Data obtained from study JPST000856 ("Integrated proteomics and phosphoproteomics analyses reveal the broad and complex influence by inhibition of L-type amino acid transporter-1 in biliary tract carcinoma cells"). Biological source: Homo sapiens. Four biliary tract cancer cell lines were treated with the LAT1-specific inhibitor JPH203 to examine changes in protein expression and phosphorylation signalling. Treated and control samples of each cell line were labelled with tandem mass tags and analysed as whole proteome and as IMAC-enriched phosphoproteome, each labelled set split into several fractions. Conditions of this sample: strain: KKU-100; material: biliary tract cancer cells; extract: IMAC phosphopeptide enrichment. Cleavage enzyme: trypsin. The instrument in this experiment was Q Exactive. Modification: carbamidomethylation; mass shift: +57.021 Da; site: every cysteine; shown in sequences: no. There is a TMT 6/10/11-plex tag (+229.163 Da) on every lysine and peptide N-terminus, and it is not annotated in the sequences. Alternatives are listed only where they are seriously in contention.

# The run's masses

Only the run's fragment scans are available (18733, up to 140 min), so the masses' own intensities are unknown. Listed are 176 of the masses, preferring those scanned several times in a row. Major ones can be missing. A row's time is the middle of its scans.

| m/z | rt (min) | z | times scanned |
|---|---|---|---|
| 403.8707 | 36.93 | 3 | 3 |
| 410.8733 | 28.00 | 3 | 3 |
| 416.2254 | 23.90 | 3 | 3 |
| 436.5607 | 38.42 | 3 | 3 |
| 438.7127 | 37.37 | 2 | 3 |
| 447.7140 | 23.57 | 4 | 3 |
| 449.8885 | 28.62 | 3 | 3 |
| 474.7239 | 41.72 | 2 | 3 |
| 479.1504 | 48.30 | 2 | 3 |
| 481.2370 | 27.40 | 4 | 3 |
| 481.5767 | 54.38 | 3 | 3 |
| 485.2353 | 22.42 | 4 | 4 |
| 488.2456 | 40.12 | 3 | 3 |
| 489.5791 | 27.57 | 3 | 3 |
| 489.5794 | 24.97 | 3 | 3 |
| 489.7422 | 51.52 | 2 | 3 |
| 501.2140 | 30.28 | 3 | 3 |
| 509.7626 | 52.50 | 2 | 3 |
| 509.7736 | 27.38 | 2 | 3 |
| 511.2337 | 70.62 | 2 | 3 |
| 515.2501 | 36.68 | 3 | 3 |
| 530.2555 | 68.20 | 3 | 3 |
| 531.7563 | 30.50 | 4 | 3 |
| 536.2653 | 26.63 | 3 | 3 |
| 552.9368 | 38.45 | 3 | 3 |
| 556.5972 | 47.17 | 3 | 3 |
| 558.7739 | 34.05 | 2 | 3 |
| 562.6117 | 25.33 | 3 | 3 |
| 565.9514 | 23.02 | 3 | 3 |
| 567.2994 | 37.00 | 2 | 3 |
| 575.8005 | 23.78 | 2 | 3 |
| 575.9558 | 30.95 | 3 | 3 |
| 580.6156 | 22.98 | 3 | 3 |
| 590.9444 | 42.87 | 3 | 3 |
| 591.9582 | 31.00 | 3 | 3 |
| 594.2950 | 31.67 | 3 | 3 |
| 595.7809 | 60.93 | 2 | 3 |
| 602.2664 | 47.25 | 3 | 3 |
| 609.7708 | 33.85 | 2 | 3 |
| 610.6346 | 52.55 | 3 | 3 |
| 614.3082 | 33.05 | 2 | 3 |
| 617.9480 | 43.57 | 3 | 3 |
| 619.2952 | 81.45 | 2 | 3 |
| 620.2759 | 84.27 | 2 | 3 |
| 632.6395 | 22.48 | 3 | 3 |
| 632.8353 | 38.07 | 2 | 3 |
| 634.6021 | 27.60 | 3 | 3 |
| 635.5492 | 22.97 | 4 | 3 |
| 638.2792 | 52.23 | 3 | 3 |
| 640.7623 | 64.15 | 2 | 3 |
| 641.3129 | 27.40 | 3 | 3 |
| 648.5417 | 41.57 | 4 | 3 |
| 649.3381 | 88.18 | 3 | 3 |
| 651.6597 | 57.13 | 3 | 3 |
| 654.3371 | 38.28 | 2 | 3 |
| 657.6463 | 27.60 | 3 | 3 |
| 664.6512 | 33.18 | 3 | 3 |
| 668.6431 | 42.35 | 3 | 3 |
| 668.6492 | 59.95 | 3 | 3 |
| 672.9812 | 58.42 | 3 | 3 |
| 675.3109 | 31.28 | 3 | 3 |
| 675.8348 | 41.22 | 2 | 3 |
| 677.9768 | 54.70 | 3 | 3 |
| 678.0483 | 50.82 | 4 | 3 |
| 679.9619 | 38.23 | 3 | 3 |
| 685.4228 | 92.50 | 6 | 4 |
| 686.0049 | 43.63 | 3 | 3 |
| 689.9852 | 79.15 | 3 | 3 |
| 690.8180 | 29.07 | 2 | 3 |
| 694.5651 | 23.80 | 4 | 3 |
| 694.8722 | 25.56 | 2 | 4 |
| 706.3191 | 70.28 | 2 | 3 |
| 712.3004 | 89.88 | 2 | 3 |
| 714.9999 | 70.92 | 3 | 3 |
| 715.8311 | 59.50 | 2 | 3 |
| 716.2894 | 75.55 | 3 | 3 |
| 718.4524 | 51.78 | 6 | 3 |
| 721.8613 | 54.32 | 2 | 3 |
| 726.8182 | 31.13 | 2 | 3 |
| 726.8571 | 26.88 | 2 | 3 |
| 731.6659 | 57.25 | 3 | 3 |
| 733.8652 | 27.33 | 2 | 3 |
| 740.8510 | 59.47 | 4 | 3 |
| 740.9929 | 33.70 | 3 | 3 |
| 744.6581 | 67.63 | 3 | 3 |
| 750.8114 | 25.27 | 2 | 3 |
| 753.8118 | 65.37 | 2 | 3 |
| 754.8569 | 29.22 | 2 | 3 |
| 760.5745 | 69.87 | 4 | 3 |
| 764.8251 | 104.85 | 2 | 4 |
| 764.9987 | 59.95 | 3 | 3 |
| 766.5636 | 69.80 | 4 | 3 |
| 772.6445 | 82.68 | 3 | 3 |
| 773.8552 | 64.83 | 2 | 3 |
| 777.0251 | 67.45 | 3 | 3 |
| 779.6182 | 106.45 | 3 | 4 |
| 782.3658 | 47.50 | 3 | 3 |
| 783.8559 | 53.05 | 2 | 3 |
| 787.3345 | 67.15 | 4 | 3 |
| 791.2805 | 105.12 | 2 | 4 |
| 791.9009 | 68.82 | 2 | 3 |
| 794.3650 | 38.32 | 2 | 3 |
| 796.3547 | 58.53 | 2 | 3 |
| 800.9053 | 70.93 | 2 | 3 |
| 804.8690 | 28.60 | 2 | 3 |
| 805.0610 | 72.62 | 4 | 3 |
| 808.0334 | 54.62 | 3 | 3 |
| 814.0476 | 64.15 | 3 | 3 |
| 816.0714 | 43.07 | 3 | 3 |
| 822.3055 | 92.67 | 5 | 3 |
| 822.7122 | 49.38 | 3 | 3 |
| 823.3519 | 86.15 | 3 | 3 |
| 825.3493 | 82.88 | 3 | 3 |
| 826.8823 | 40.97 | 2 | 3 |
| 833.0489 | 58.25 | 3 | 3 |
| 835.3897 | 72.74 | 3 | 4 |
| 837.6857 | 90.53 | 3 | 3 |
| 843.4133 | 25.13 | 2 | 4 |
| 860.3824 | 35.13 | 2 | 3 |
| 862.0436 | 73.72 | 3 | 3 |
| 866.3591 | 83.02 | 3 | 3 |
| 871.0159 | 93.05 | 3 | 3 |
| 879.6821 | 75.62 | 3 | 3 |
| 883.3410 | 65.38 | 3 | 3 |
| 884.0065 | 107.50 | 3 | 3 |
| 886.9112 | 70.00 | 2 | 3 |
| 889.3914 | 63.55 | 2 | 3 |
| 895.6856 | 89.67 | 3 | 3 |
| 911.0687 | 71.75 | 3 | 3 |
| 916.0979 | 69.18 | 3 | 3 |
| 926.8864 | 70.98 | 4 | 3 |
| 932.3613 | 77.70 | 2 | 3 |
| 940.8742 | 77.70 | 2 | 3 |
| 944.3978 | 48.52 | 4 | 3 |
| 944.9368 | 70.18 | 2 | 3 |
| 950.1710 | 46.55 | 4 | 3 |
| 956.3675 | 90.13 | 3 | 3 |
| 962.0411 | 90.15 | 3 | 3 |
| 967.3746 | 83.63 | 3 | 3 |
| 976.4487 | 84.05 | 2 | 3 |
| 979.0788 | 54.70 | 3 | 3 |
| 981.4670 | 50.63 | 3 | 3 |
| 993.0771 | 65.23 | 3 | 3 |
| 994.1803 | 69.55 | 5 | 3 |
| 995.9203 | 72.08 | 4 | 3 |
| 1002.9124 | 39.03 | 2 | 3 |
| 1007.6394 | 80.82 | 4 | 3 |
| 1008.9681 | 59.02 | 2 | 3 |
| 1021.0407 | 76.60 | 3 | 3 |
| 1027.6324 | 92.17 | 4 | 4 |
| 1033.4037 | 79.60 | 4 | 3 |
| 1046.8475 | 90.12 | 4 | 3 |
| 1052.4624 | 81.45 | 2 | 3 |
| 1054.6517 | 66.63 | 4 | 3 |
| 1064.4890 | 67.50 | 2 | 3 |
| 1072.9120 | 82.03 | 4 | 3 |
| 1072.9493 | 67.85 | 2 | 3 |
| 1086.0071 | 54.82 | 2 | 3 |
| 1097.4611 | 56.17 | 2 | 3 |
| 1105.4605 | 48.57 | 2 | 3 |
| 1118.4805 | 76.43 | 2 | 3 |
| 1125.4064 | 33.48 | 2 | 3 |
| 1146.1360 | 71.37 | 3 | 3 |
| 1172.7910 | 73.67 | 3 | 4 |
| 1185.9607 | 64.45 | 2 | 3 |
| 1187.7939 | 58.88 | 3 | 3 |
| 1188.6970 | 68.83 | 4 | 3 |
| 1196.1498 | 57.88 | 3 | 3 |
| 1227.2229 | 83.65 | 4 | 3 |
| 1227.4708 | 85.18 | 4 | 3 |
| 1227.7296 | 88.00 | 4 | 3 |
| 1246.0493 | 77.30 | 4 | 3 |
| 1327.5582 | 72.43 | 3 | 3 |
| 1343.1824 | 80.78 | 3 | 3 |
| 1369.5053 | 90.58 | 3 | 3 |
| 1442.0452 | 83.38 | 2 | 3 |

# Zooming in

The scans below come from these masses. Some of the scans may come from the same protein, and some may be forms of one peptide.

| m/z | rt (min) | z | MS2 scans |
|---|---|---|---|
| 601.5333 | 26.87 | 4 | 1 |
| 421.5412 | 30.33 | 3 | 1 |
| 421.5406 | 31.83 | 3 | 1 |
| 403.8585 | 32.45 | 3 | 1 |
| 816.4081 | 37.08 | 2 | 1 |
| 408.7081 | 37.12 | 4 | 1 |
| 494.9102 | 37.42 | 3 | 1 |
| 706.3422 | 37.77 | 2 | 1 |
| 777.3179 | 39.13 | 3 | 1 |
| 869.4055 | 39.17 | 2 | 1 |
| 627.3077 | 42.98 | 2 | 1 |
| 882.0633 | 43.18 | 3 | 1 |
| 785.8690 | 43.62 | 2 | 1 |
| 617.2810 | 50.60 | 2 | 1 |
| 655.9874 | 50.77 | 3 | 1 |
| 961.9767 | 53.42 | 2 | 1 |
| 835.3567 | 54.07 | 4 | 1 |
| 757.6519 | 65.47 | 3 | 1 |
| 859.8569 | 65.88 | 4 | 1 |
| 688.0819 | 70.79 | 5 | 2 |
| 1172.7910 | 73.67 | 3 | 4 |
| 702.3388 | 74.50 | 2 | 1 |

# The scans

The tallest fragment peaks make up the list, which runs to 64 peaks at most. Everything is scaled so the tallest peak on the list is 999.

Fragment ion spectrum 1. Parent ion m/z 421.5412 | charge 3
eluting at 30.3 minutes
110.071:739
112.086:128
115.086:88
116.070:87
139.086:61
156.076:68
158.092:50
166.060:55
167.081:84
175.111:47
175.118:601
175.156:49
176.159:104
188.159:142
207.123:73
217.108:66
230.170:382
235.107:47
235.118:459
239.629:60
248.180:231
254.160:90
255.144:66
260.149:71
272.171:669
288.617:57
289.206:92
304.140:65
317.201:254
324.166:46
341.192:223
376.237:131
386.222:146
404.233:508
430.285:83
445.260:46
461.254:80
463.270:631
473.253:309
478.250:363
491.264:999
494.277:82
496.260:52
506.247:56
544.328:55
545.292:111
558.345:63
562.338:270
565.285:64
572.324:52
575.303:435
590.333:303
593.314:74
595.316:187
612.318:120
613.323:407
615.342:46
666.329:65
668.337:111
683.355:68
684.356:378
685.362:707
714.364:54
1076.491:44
Rank 1: SSSVPHS[Phospho]PR (confidence 99%)
Peak labels: Imm-H (110.071), Imm-R-NH3 (112.086), y1-NH3 (158.092), y1 (175.118), int(PH-CO) (207.123), cleaved tag (230.170), int(PH) (235.118), y4-H3PO4²⁺ (239.629), y2-H2O (254.160), y2-NH3 (255.144), y2 (272.171), y4²⁺ (288.617), a1 (289.206), b1 (317.201), y3-H3PO4 (341.192), a2 (376.237), b2-H2O (386.222), b2 (404.233), a3 (463.270), b3-H2O (473.253), y4-H3PO4 (478.250), b3 (491.264), a4 (562.338), b4-H2O (572.324), y5-H3PO4 (575.303), b4 (590.333)

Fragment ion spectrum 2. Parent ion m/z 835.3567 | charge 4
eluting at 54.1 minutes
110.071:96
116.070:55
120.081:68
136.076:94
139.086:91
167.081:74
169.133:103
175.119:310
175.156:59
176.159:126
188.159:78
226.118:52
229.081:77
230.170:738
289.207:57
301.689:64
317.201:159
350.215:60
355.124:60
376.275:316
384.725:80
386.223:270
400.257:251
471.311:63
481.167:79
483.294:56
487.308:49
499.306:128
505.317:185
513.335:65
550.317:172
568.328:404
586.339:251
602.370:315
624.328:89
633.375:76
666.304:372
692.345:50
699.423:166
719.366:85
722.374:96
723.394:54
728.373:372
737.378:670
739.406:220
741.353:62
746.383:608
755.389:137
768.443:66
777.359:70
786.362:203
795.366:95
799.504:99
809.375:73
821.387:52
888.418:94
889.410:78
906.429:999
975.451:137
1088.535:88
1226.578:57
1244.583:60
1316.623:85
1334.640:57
Rank 1: no reliable match

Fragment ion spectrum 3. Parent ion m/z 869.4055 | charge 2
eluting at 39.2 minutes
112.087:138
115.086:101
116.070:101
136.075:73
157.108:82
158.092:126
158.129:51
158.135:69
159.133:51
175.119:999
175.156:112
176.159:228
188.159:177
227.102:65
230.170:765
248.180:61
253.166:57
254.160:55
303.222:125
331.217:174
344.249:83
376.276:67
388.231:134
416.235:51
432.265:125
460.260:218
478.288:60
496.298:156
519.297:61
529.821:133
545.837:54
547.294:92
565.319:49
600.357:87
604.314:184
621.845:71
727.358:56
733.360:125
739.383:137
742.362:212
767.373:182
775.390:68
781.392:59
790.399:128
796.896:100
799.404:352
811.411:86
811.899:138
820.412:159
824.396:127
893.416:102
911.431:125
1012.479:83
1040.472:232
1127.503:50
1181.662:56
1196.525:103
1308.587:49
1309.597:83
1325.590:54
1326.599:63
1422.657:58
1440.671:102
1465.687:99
Rank 1: TESGYGSESS[Phospho]LRR (confidence 90%); TESGYGSES[Phospho]SLRR (confidence 5%)
Localization is not certain.
Peak labels, assuming the first: Imm-R-NH3 (112.087), Imm-Y (136.075), y1-H2O (157.108), y1-NH3 (158.092), y1 (175.119), cleaved tag (230.170), a1 (303.222), b1 (331.217), a2 (432.265), b2 (460.260), a3 (519.297), b3 (547.294), y5-H3PO4 (600.357), b4 (604.314), b12-H3PO4²⁺ (733.360), a5 (739.383), b5 (767.373), p-H3PO4²⁺ (820.412), b6 (824.396), b7-H2O (893.416), b7 (911.431), a8 (1012.479), b8 (1040.472), b9 (1127.503), b10-H3PO4 (1196.525), b11-H3PO4 (1309.597)

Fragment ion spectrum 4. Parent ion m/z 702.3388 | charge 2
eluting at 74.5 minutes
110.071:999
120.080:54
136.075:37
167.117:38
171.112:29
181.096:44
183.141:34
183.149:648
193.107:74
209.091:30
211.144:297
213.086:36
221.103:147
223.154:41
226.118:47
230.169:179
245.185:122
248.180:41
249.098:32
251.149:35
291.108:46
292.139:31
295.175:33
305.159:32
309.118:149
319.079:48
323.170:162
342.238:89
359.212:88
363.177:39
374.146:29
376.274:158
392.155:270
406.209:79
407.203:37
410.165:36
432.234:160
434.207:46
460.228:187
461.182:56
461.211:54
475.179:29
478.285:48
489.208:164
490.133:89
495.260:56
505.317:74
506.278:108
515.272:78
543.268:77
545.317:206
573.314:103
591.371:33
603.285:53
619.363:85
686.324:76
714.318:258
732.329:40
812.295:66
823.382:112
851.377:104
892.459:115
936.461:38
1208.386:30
Rank 1: EETET[Phospho]EK (confidence 30%); EET[Phospho]ETEK (confidence 5%)
Localization is not certain.
Peak labels, assuming the first: cleaved tag (230.169), b1 (359.212), y1 (376.274), y2 (505.317), y3 (686.324)

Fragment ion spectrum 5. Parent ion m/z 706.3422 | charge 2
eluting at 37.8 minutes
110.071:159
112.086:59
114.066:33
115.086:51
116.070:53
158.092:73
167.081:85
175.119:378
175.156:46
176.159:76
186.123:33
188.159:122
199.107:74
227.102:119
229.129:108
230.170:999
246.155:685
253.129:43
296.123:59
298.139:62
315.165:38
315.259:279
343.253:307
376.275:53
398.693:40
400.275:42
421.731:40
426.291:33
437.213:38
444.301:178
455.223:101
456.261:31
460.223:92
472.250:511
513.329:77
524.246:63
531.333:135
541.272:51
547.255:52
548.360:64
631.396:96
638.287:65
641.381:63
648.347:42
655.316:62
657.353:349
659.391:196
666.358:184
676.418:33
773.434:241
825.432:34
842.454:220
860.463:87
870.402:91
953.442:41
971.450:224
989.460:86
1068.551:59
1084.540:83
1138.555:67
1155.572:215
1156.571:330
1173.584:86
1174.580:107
Rank 1: ITSQNS[Phospho]PEAR (confidence 99%)
Peak labels: Imm-R-NH3 (112.086), y1-NH3 (158.092), y1 (175.119), int(PE-CO) (199.107), int(PE) (227.102), y2-NH3 (229.129), cleaved tag (230.170), y2 (246.155), int(PEA) (298.139), a1 (315.259), b1 (343.253), b2-H2O (426.291), b2 (444.301), y4-NH3 (455.223), y4 (472.250), b3 (531.333), y5-H3PO4 (541.272), a4 (631.396), b4-H2O (641.381), y6-H3PO4 (655.316), p-H3PO4²⁺ (657.353), b4 (659.391), b5 (773.434), b6-H3PO4 (842.454), y8-H3PO4 (870.402), y9-H3PO4 (971.450), b8-H3PO4 (1068.551)

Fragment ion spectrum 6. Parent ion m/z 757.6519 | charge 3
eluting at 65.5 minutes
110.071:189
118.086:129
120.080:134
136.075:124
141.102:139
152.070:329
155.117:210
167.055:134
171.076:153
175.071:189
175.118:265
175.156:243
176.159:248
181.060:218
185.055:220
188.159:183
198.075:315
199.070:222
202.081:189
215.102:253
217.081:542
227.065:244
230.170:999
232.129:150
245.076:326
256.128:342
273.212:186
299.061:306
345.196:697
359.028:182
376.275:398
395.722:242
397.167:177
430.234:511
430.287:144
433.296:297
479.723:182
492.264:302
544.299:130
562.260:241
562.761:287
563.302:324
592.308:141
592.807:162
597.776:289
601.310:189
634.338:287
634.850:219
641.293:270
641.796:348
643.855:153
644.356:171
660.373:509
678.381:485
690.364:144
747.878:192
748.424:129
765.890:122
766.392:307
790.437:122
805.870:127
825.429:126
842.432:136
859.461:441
Rank 1: DFAARS[Phospho]PS[Phospho]ASITDEDSNV (confidence 85%)
Peak labels: y1 (118.086), Imm-F (120.080), y2-NH3 (215.102), cleaved tag (230.170), y2 (232.129), b1 (345.196), b5²⁺ (395.722), b6-H3PO4²⁺ (430.234), b2 (492.264), b8-H3PO4²⁺ (562.260), b8-H3PO4²⁺ isotope (562.761), b3 (563.302), b9-H3PO4²⁺ (597.776), b4 (634.338), b10-H3PO4²⁺ (641.293), b10-H3PO4²⁺ isotope (641.796), b5 (790.437), b13-H3PO4²⁺ (805.870), b6-H3PO4 (859.461)

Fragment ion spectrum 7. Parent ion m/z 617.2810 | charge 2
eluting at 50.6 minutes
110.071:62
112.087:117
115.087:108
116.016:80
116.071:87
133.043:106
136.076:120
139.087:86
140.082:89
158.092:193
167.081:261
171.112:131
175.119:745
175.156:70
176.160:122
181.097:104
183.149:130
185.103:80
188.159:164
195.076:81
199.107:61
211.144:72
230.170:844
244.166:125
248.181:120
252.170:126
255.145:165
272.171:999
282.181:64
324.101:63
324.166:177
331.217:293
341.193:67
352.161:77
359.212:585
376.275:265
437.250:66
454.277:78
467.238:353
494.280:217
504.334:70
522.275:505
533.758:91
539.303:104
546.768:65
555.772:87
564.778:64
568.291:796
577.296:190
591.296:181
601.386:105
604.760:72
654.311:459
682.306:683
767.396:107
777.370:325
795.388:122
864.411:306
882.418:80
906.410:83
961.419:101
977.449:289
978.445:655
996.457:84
Rank 1: EYCLS[Phospho]PR (confidence 99%)
Peak labels: Imm-R-NH3 (112.087), Imm-C(cam) (133.043), Imm-Y (136.076), y1-NH3 (158.092), y1 (175.119), cleaved tag (230.170), y2-NH3 (255.145), y2 (272.171), int(YC) (324.101), a1 (331.217), y3-H3PO4 (341.193), b1 (359.212), y4-H3PO4 (454.277), a2 (494.280), b2 (522.275), p-H3PO4²⁺ (568.291), a3 (654.311), b3 (682.306), a4 (767.396), b4 (795.388), b5-H3PO4 (864.411)

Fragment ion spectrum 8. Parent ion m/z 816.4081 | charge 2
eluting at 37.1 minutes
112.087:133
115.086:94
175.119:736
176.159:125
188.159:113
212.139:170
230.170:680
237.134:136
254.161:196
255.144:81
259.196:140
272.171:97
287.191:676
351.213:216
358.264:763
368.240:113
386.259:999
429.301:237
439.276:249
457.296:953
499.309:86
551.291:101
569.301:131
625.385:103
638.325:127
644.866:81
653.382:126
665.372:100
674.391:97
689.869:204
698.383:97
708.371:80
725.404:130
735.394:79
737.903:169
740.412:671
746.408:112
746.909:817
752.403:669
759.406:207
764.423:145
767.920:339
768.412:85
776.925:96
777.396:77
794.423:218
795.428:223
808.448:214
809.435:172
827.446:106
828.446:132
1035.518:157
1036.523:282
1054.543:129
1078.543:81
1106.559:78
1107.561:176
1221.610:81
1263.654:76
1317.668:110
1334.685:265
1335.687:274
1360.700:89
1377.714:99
Rank 1: GVAPADS[Phospho]PEAPRR (confidence 95%)
Peak labels: Imm-R-NH3 (112.087), y1 (175.119), cleaved tag (230.170), int(PR) (254.161), a1 (259.196), b1 (287.191), a2 (358.264), b2 (386.259), a3 (429.301), b3 (457.296), y4 (499.309), int(PEAPR) (551.291), b5 (625.385), y6-NH3 (708.371), y6 (725.404), b6 (740.412), y7-H3PO4 (794.423), y7-H3PO4 isotope (795.428), b7-H3PO4 (809.435), b10-H3PO4 (1106.559)

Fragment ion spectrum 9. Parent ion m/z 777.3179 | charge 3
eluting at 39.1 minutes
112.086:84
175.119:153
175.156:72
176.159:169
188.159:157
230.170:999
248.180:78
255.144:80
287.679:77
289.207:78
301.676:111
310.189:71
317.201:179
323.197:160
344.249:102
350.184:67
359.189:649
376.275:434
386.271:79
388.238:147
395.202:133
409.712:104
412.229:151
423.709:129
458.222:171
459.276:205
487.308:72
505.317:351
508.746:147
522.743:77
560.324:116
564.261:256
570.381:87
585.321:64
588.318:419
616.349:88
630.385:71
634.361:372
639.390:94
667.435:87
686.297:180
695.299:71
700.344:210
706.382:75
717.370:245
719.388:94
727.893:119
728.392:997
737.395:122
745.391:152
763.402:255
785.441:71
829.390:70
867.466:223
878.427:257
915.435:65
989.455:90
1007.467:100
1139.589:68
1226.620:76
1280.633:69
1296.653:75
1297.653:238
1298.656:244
Rank 1: RSEDES[Phospho]ET[Phospho]EDEEEK (confidence 99%)
Peak labels: Imm-R-NH3 (112.086), cleaved tag (230.170), b3²⁺ (301.676), b4-H2O²⁺ (350.184), b4²⁺ (359.189), y1 (376.275), b1 (386.271), b5²⁺ (423.709), b6-H3PO4²⁺ (458.222), y2-H2O (487.308), y2 (505.317), b7-H3PO4²⁺ (522.743), b3-NH3 (585.321), y3-H2O (616.349), y3 (634.361), b4-NH3 (700.344), b4 (717.370), y4-H2O (745.391), y4 (763.402), b5-NH3 (829.390), y5 (878.427), b6-H3PO4 (915.435), y6-H2O (989.455), y6 (1007.467)

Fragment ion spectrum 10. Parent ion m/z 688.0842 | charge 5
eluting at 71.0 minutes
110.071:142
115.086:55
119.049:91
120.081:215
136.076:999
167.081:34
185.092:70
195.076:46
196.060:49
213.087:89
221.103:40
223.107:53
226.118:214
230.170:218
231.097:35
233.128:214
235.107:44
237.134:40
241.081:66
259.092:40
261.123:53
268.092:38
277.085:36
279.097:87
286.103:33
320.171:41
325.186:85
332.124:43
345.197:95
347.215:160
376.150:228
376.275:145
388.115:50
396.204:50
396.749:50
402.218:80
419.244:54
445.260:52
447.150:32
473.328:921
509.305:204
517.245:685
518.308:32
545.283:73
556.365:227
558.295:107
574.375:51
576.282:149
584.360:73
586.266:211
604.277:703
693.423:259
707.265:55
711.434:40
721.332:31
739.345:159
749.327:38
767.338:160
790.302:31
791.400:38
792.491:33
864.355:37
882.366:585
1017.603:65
Rank 1: DGDSYDPY[Phospho]DFSDTEEEM[Oxidation]PQVHT[Phospho]PK (confidence 45%); DGDSYDPYDFS[Phospho]DTEEEM[Oxidation]PQVHT[Phospho]PK (confidence 30%); DGDSYDPYDFSDT[Phospho]EEEM[Oxidation]PQVHT[Phospho]PK (confidence 20%)
Localization is not certain.
Peak labels, assuming the first: Imm-H (110.071), Imm-F (120.081), Imm-Y (136.076), int(DP-CO) (185.092), int(DP) (213.087), int(PQ) (226.118), cleaved tag (230.170), int(TE) (231.097), int(FS) (235.107), int(VH) (237.134), int(EE-H2O) (241.081), int(EE) (259.092), int(EM[Oxidation]) (277.085), int(YD) (279.097), int(PQV) (325.186), b1 (345.197), y4-H3PO4²⁺ (347.215), int(YDP) (376.150), y1 (376.275), y4²⁺ (396.204), y5-H3PO4²⁺ (396.749), b2 (402.218), y2 (473.328), y7-H3PO4²⁺ (509.305), b3 (517.245), y3-H3PO4 (556.365), y7²⁺ (558.295), a4 (576.282), b4-H2O (586.266), b4 (604.277), y4-H3PO4 (693.423), a5 (739.345), b5-H2O (749.327), b5 (767.338), y4 (791.400), y5-H3PO4 (792.491), b6-H2O (864.355), b6 (882.366), y7-H3PO4 (1017.603)

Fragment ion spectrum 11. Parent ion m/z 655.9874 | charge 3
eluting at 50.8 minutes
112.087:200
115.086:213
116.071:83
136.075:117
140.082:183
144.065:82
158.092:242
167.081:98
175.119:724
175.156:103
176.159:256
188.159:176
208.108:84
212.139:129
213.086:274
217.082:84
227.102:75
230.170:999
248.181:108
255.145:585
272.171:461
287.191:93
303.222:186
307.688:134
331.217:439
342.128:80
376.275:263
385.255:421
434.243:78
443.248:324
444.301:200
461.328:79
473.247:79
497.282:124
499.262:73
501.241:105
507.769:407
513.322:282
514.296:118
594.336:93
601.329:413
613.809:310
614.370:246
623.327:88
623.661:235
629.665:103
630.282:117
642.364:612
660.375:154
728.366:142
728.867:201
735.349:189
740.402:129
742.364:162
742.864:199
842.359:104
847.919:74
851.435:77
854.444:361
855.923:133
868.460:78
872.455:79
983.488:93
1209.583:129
Rank 1: TIS[Phospho]EPDEQRSELPR (confidence 99%)
Peak labels: Imm-R-NH3 (112.087), y1-NH3 (158.092), y1 (175.119), int(PD) (213.086), int(SE) (217.082), int(EP) (227.102), cleaved tag (230.170), y2-NH3 (255.145), y2 (272.171), a1 (303.222), b1 (331.217), int(EPD) (342.128), y3 (385.255), y7-H2O²⁺ (434.243), y7²⁺ (443.248), b2 (444.301), int(EQRS) (501.241), y8²⁺ (507.769), b3-H3PO4 (513.322), y4 (514.296), y5 (601.329), y10²⁺ (613.809), p-H3PO4³⁺ (623.327), b4-H3PO4 (642.364), y6-NH3 (740.402), b11-H3PO4²⁺ (742.364), b11-H3PO4²⁺ isotope (742.864), b6-H3PO4 (854.444), y7-NH3 (868.460), b7-H3PO4 (983.488), y10-NH3 (1209.583)

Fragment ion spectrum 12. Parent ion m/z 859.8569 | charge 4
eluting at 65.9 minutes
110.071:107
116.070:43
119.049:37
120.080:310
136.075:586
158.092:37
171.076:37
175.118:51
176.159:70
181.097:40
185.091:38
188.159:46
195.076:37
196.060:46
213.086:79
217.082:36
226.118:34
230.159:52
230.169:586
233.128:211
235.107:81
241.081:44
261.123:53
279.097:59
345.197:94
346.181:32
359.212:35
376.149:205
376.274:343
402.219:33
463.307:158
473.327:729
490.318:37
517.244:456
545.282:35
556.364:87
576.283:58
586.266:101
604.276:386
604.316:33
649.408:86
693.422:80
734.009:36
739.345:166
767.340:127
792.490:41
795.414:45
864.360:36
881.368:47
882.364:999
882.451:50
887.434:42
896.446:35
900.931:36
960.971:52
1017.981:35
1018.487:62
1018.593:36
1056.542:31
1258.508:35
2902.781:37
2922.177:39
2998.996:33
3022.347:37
Rank 1: DGDSYDPYDFS[Phospho]DTEEEM[Oxidation]PQVHT[Phospho]PK (confidence 40%); DGDSYDPYDFSDT[Phospho]EEEM[Oxidation]PQVHT[Phospho]PK (confidence 25%); DGDSYDPY[Phospho]DFSDTEEEM[Oxidation]PQVHT[Phospho]PK (confidence 25%)
Localization is not certain.
Peak labels, assuming the first: Imm-H (110.071), Imm-F (120.080), Imm-Y (136.075), int(DP-CO) (185.091), int(DP) (213.086), int(DT) (217.082), int(PQ) (226.118), cleaved tag (230.169), int(PY-CO) (233.128), int(PY) (261.123), int(YD) (279.097), b1 (345.197), int(YDP) (376.149), y1 (376.274), b2 (402.219), y2 (473.327), b3 (517.244), y3-H3PO4 (556.364), a4 (576.283), b4-H2O (586.266), b4 (604.276), y4-H3PO4 (693.422), a5 (739.345), b5 (767.340), y5-H3PO4 (792.490), b6-H2O (864.360), b6 (882.364)

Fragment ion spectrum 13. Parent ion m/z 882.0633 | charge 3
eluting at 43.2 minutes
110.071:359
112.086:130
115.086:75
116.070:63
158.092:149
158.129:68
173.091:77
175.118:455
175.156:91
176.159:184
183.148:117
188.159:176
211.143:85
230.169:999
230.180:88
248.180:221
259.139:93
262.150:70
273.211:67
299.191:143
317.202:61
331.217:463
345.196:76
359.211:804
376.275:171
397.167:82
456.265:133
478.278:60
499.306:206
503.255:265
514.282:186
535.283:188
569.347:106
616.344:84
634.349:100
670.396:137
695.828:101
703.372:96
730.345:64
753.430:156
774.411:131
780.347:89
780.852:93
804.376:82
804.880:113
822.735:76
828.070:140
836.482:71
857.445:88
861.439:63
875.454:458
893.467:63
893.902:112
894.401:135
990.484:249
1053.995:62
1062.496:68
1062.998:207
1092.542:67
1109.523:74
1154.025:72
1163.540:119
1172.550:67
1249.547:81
Rank 1: EPLTM[Oxidation]HSDREDDTAS[Phospho]VSTATR (confidence 98%)
Peak labels: Imm-H (110.071), Imm-R-NH3 (112.086), y1-NH3 (158.092), int(TA) (173.091), y1 (175.118), int(PL-CO) (183.148), int(PL) (211.143), cleaved tag (230.169), y2-NH3 (259.139), a1 (331.217), b1 (359.211), b2 (456.265), y5 (535.283), b3 (569.347), y6-H2O (616.344), y6 (634.349), b4 (670.396), y13-H3PO4²⁺ (695.828), y7-H3PO4 (703.372), b5-CH4SO (753.430), y8-H3PO4 (774.411), y9-H3PO4 (875.454), y10-H3PO4 (990.484), b8-CH4SO (1092.542)

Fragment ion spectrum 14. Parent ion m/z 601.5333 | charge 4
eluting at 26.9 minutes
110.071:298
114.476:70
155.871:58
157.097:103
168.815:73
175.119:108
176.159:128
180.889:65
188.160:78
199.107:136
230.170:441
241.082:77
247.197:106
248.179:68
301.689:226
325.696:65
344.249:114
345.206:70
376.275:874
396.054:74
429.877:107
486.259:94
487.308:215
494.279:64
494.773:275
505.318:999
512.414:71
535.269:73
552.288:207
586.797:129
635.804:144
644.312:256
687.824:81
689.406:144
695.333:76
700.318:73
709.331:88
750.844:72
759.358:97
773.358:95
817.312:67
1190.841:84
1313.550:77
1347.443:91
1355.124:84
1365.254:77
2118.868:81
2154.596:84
Rank 1: RRGHHDDS[Phospho]DEEASPEK (confidence 99%)
Peak labels: Imm-H (110.071), cleaved tag (230.170), y3²⁺ (301.689), y4²⁺ (345.206), y1 (376.275), b6-NH3²⁺ (486.259), y2-H2O (487.308), b6²⁺ (494.773), y2 (505.318), b7²⁺ (552.288), b8-H3PO4²⁺ (586.797), b9-H3PO4²⁺ (644.312), y4 (689.406), b11-H3PO4²⁺ (773.358)

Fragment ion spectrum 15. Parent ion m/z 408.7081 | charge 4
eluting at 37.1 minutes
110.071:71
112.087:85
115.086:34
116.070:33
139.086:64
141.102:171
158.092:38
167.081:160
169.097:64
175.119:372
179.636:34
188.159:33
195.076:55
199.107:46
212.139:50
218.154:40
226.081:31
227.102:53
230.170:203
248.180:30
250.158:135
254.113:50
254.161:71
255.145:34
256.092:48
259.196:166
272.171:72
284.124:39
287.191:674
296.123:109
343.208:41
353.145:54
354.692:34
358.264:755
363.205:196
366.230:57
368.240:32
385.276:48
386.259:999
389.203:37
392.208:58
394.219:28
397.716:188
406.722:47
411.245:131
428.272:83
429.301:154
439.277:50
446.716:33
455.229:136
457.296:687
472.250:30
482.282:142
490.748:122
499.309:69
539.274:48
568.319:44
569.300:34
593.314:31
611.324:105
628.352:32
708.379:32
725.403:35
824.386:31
The same neutral mass as scan 8, in a different charge state and at about the same time. Recurring here: scan 8's b1, b2, b3, y1, y4 and y6.
Rank 1: GVAPADS[Phospho]PEAPRR (confidence 99%)
Peak labels: Imm-R-NH3 (112.087), int(AP-CO) (141.102), y1-NH3 (158.092), int(AP) (169.097), y1 (175.119), int(PE-CO) (199.107), int(PE) (227.102), cleaved tag (230.170), y4²⁺ (250.158), int(PR) (254.161), a1 (259.196), int(PAD) (284.124), b1 (287.191), y6-NH3²⁺ (354.692), a2 (358.264), y6²⁺ (363.205), b2 (386.259), y7-H3PO4²⁺ (397.716), y3-NH3 (411.245), y3 (428.272), a3 (429.301), y8-H3PO4²⁺ (455.229), b3 (457.296), y4-NH3 (482.282), y9-H3PO4²⁺ (490.748), y4 (499.309), y10-H3PO4²⁺ (539.274), y5-NH3 (611.324), y5 (628.352), y6-NH3 (708.379), y6 (725.403)

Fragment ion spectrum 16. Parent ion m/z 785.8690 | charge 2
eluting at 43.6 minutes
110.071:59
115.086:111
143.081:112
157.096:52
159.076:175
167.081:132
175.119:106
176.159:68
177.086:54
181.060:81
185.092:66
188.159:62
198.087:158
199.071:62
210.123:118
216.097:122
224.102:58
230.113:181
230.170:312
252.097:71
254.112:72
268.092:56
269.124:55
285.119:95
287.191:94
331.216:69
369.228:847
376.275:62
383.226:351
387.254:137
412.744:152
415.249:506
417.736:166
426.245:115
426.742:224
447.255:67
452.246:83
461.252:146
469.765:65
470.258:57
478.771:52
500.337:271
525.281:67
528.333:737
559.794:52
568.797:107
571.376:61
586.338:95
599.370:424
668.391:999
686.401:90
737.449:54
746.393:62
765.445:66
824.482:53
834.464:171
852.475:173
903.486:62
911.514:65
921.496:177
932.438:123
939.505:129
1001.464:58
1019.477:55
Rank 1: no peptide assigned

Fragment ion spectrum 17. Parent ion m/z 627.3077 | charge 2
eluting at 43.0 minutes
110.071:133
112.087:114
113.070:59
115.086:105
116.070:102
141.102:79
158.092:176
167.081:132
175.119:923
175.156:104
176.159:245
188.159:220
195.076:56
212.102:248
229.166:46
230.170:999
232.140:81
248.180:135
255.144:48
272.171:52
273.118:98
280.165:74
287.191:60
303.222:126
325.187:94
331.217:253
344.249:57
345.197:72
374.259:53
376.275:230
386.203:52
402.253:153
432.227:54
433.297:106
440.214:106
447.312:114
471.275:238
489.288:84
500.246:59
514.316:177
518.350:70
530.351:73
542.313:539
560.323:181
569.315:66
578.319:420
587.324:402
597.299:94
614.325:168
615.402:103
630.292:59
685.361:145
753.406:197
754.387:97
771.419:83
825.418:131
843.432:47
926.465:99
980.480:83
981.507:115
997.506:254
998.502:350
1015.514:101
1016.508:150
Rank 1: TAS[Phospho]APNLDR (confidence 99%)
Peak labels: Imm-R-NH3 (112.087), y1-NH3 (158.092), y1 (175.119), cleaved tag (230.170), y2-NH3 (273.118), a1 (303.222), int(PNL) (325.187), b1 (331.217), a2 (374.259), y3-NH3 (386.203), b2 (402.253), int(PNLD) (440.214), b3-H3PO4 (471.275), y4-NH3 (500.246), b4-H3PO4 (542.313), p-H3PO4²⁺ (578.319), y5-NH3 (597.299), y5 (614.325), y6 (685.361), b6-H3PO4 (753.406), y7-H3PO4 (754.387), y8-H3PO4 (825.418)

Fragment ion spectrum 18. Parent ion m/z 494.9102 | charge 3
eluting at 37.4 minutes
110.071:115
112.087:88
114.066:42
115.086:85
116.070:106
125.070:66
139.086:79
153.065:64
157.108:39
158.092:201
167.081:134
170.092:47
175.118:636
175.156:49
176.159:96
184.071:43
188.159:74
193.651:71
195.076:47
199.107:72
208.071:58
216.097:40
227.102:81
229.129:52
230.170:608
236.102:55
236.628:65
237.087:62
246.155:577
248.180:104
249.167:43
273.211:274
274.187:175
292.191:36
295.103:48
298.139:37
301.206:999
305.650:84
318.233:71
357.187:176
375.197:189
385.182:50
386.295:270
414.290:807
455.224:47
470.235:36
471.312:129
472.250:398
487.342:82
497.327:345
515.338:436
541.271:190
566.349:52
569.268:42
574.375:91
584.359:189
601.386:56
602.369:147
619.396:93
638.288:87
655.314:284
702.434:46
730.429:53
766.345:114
Compared with scan 5, the neutral mass is about 71.04 Da heavier. The peaks in common include that scan's y1, y2 and y4. Moved by the same mass: scan 5's b1 to 414.290 (b2 here), b2 to 515.338 (b3 here), b3 to 602.369 (b4 here), b4 to 730.429 (b5 here).
Rank 1: AITSQNS[Phospho]PEAR (confidence 99%)
Peak labels: Imm-R-NH3 (112.087), y1-H2O (157.108), y1-NH3 (158.092), y1 (175.118), int(PE-CO) (199.107), int(SQ) (216.097), int(PE) (227.102), y2-NH3 (229.129), cleaved tag (230.170), y4²⁺ (236.628), y2 (246.155), a1 (273.211), int(PEA) (298.139), b1 (301.206), y3-H2O (357.187), y3 (375.197), a2 (386.295), b2 (414.290), y4-NH3 (455.224), y4 (472.250), a3 (487.342), b3-H2O (497.327), b3 (515.338), y5-H3PO4 (541.271), a4 (574.375), b4-H2O (584.359), b4 (602.369), y6-H3PO4 (655.314), a5 (702.434), b5 (730.429)

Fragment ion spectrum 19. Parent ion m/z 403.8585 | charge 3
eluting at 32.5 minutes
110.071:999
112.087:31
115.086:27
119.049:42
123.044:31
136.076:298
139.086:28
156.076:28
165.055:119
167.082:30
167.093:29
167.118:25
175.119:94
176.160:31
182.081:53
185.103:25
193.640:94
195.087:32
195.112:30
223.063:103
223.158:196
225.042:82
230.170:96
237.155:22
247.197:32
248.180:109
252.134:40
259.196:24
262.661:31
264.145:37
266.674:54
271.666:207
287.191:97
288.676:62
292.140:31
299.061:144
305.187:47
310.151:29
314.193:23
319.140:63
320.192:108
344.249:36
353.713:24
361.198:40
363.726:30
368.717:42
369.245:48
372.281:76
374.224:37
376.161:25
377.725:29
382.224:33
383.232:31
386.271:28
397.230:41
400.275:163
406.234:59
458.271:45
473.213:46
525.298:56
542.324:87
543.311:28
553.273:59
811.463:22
Rank 1: RSS[Phospho]PPGHY (confidence 75%); RS[Phospho]SPPGHY (confidence 10%)
Localization is not certain.
Peak labels, assuming the first: Imm-H (110.071), Imm-R-NH3 (112.087), Imm-Y (136.076), int(GH-CO) (167.093), int(PP-CO) (167.118), y1 (182.081), b1²⁺ (193.640), int(GH) (195.087), int(PP) (195.112), cleaved tag (230.170), b2²⁺ (237.155), int(PPG) (252.134), b3-H3PO4²⁺ (271.666), int(PGH) (292.140), y2 (319.140), b4-H3PO4²⁺ (320.192), b5-H3PO4²⁺ (368.717), y3 (376.161), b1 (386.271), b6-H3PO4²⁺ (397.230), y4 (473.213), b3-H3PO4 (542.324)

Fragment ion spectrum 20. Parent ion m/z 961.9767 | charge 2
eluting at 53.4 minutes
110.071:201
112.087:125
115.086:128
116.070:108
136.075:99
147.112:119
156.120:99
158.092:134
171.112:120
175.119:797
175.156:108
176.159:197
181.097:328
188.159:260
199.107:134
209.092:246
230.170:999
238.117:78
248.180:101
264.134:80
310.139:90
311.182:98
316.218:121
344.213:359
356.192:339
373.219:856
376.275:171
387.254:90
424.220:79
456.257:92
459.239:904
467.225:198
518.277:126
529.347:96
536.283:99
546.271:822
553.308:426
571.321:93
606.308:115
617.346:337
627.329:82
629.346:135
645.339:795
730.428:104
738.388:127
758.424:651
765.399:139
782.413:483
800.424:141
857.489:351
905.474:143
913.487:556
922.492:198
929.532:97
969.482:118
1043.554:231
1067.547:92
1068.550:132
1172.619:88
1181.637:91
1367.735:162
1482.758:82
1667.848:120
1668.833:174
Rank 1: NDSVIVADQTPT[Phospho]PTR (confidence 65%); NDSVIVADQT[Phospho]PTPTR (confidence 30%)
Localization is not certain.
Peak labels, assuming the first: Imm-R-NH3 (112.087), y1-NH3 (158.092), int(VA) (171.112), y1 (175.119), int(TP-H2O) (181.097), int(TP) (199.107), cleaved tag (230.170), a1 (316.218), b1 (344.213), y3-NH3 (356.192), y3 (373.219), y4-H3PO4 (456.257), b2 (459.239), a3 (518.277), b3 (546.271), y5-H3PO4 (553.308), a4 (617.346), b4-H2O (627.329), b4 (645.339), a5 (730.428), b5 (758.424), y7-H3PO4 (782.413), b6 (857.489), b8 (1043.554), y10-H3PO4 (1067.547)

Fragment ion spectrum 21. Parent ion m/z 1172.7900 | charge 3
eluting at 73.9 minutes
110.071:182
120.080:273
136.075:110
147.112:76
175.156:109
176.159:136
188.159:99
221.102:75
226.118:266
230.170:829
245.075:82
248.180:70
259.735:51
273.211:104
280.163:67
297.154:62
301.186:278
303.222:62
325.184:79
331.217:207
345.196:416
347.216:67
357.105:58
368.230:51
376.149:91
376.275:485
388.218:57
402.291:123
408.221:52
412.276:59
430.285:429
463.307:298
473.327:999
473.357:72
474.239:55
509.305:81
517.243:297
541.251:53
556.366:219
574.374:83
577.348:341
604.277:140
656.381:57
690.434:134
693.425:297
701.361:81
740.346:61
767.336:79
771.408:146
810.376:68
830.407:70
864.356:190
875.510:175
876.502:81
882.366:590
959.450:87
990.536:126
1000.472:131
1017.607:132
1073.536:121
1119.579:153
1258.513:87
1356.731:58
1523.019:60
Rank 1: DGDSYDPY[Phospho]DFS[Phospho]DTEEEM[Oxidation]PQVHT[Phospho]PK (confidence 35%); DGDSYDPYDFS[Phospho]DT[Phospho]EEEM[Oxidation]PQVHT[Phospho]PK (confidence 30%); DGDSYDPY[Phospho]DFSDT[Phospho]EEEM[Oxidation]PQVHT[Phospho]PK (confidence 25%)
Localization is not certain.
Peak labels, assuming the first: Imm-H (110.071), Imm-F (120.080), Imm-Y (136.075), int(PQ) (226.118), cleaved tag (230.170), int(PQV) (325.184), b1 (345.196), y4-H3PO4²⁺ (347.216), int(YDP) (376.149), y1 (376.275), y2 (473.327), y7-H3PO4²⁺ (509.305), b3 (517.243), y3-H3PO4 (556.366), b4 (604.277), y4-H3PO4 (693.425), b5 (767.336), b6-H2O (864.356), b6 (882.366), y7-H3PO4 (1017.607)

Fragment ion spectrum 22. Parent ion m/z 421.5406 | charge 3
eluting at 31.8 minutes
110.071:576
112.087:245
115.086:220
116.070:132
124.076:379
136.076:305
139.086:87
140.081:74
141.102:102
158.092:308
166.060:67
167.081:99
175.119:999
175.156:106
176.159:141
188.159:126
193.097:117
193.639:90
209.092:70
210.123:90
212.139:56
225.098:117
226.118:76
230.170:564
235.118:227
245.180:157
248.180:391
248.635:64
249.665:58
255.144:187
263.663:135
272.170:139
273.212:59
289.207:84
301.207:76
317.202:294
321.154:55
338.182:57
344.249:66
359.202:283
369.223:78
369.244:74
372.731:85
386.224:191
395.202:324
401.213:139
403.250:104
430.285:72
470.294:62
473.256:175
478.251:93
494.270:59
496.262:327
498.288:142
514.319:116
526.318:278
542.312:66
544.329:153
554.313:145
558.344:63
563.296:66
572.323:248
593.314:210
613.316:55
Same precursor as scan 1. A modification may sit on another residue here, which would move the fragments between the two sites. Recurring here: scan 1's b1, y1 and y2.
Rank 1: SS[Phospho]SVPHSPR (confidence 60%); SSS[Phospho]VPHSPR (confidence 40%)
Localization is not certain.
Peak labels, assuming the first: Imm-H (110.071), Imm-R-NH3 (112.087), y1-NH3 (158.092), y1 (175.119), cleaved tag (230.170), y4²⁺ (248.635), y2-NH3 (255.144), y2 (272.170), a1 (289.207), b1 (317.202), y6-NH3²⁺ (338.182), y3 (359.202), b2-H3PO4 (386.224), b3-H3PO4 (473.256), y4-H2O (478.251), y4 (496.262), b4-H3PO4 (572.323), y5 (593.314)

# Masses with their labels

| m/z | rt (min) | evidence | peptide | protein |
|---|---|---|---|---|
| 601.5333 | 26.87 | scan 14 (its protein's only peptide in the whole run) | RRGHHDDS[Phospho]DEEASPEK | CEP350 (rests on one peptide) |
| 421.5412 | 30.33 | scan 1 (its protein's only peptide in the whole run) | SSSVPHS[Phospho]PR | FRMD4B (rests on one peptide) |
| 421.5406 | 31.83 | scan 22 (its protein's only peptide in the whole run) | SS[Phospho]SVPHSPR (site uncertain) | FRMD4B (rests on one peptide) |
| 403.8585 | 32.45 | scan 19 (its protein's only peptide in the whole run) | RSS[Phospho]PPGHY (site uncertain) | OCIAD1 (rests on one peptide) |
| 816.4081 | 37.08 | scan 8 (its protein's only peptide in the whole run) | GVAPADS[Phospho]PEAPRR | ANKIB1 (rests on one peptide) |
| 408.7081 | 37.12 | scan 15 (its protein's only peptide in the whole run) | GVAPADS[Phospho]PEAPRR | ANKIB1 (rests on one peptide) |
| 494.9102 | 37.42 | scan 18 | AITSQNS[Phospho]PEAR | TCEA1 |
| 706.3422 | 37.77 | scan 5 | ITSQNS[Phospho]PEAR | TCEA1 |
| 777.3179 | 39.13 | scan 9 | RSEDES[Phospho]ET[Phospho]EDEEEK | MCM3 |
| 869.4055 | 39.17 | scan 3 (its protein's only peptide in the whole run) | TESGYGSESS[Phospho]LRR (site uncertain) | CERT1 (rests on one peptide) |
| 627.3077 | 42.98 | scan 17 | TAS[Phospho]APNLDR | a variant or close relative of PPFIBP1 |
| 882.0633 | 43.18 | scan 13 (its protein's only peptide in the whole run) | EPLTM[Oxidation]HSDREDDTAS[Phospho]VSTATR | KIRREL1 (rests on one peptide) |
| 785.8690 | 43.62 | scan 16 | unknown | - |
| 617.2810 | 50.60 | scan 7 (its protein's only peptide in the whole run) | EYCLS[Phospho]PR | HJURP (rests on one peptide) |
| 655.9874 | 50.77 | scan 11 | TIS[Phospho]EPDEQRSELPR | TJP3 |
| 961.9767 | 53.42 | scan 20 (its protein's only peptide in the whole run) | NDSVIVADQTPT[Phospho]PTR (site uncertain) | ATF2 (rests on one peptide) |
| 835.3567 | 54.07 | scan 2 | unknown | - |
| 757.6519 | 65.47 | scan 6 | DFAARS[Phospho]PS[Phospho]ASITDEDSNV | PPFIBP1 |
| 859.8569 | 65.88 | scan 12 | DGDSYDPYDFS[Phospho]DTEEEM[Oxidation]PQVHT[Phospho]PK (site uncertain) | MCM3 |
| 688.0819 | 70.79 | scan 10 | DGDSYDPY[Phospho]DFSDTEEEM[Oxidation]PQVHT[Phospho]PK (site uncertain) | MCM3 |
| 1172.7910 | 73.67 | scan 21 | DGDSYDPY[Phospho]DFS[Phospho]DTEEEM[Oxidation]PQVHT[Phospho]PK (site uncertain) | MCM3 |
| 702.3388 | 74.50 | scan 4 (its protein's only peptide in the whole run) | EETET[Phospho]EK (only a guess) | PSME4, if the peptide is right (rests on one peptide) |

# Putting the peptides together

- Scans 5 and 18: 2 peptides of Transcription elongation factor A protein 1 (TCEA1, P23193). These scans cover residues 94-104 of its 301 residues.
- Scans 6 and 17: 2 peptides of Liprin-beta-1 (PPFIBP1, Q86W92) or of its close relatives.
- Scans 9, 10, 12 and 21: 2 peptides of DNA replication licensing factor MCM3 (MCM3, P25205). These scans cover residues 667-680 and 701-724 of its 808 residues.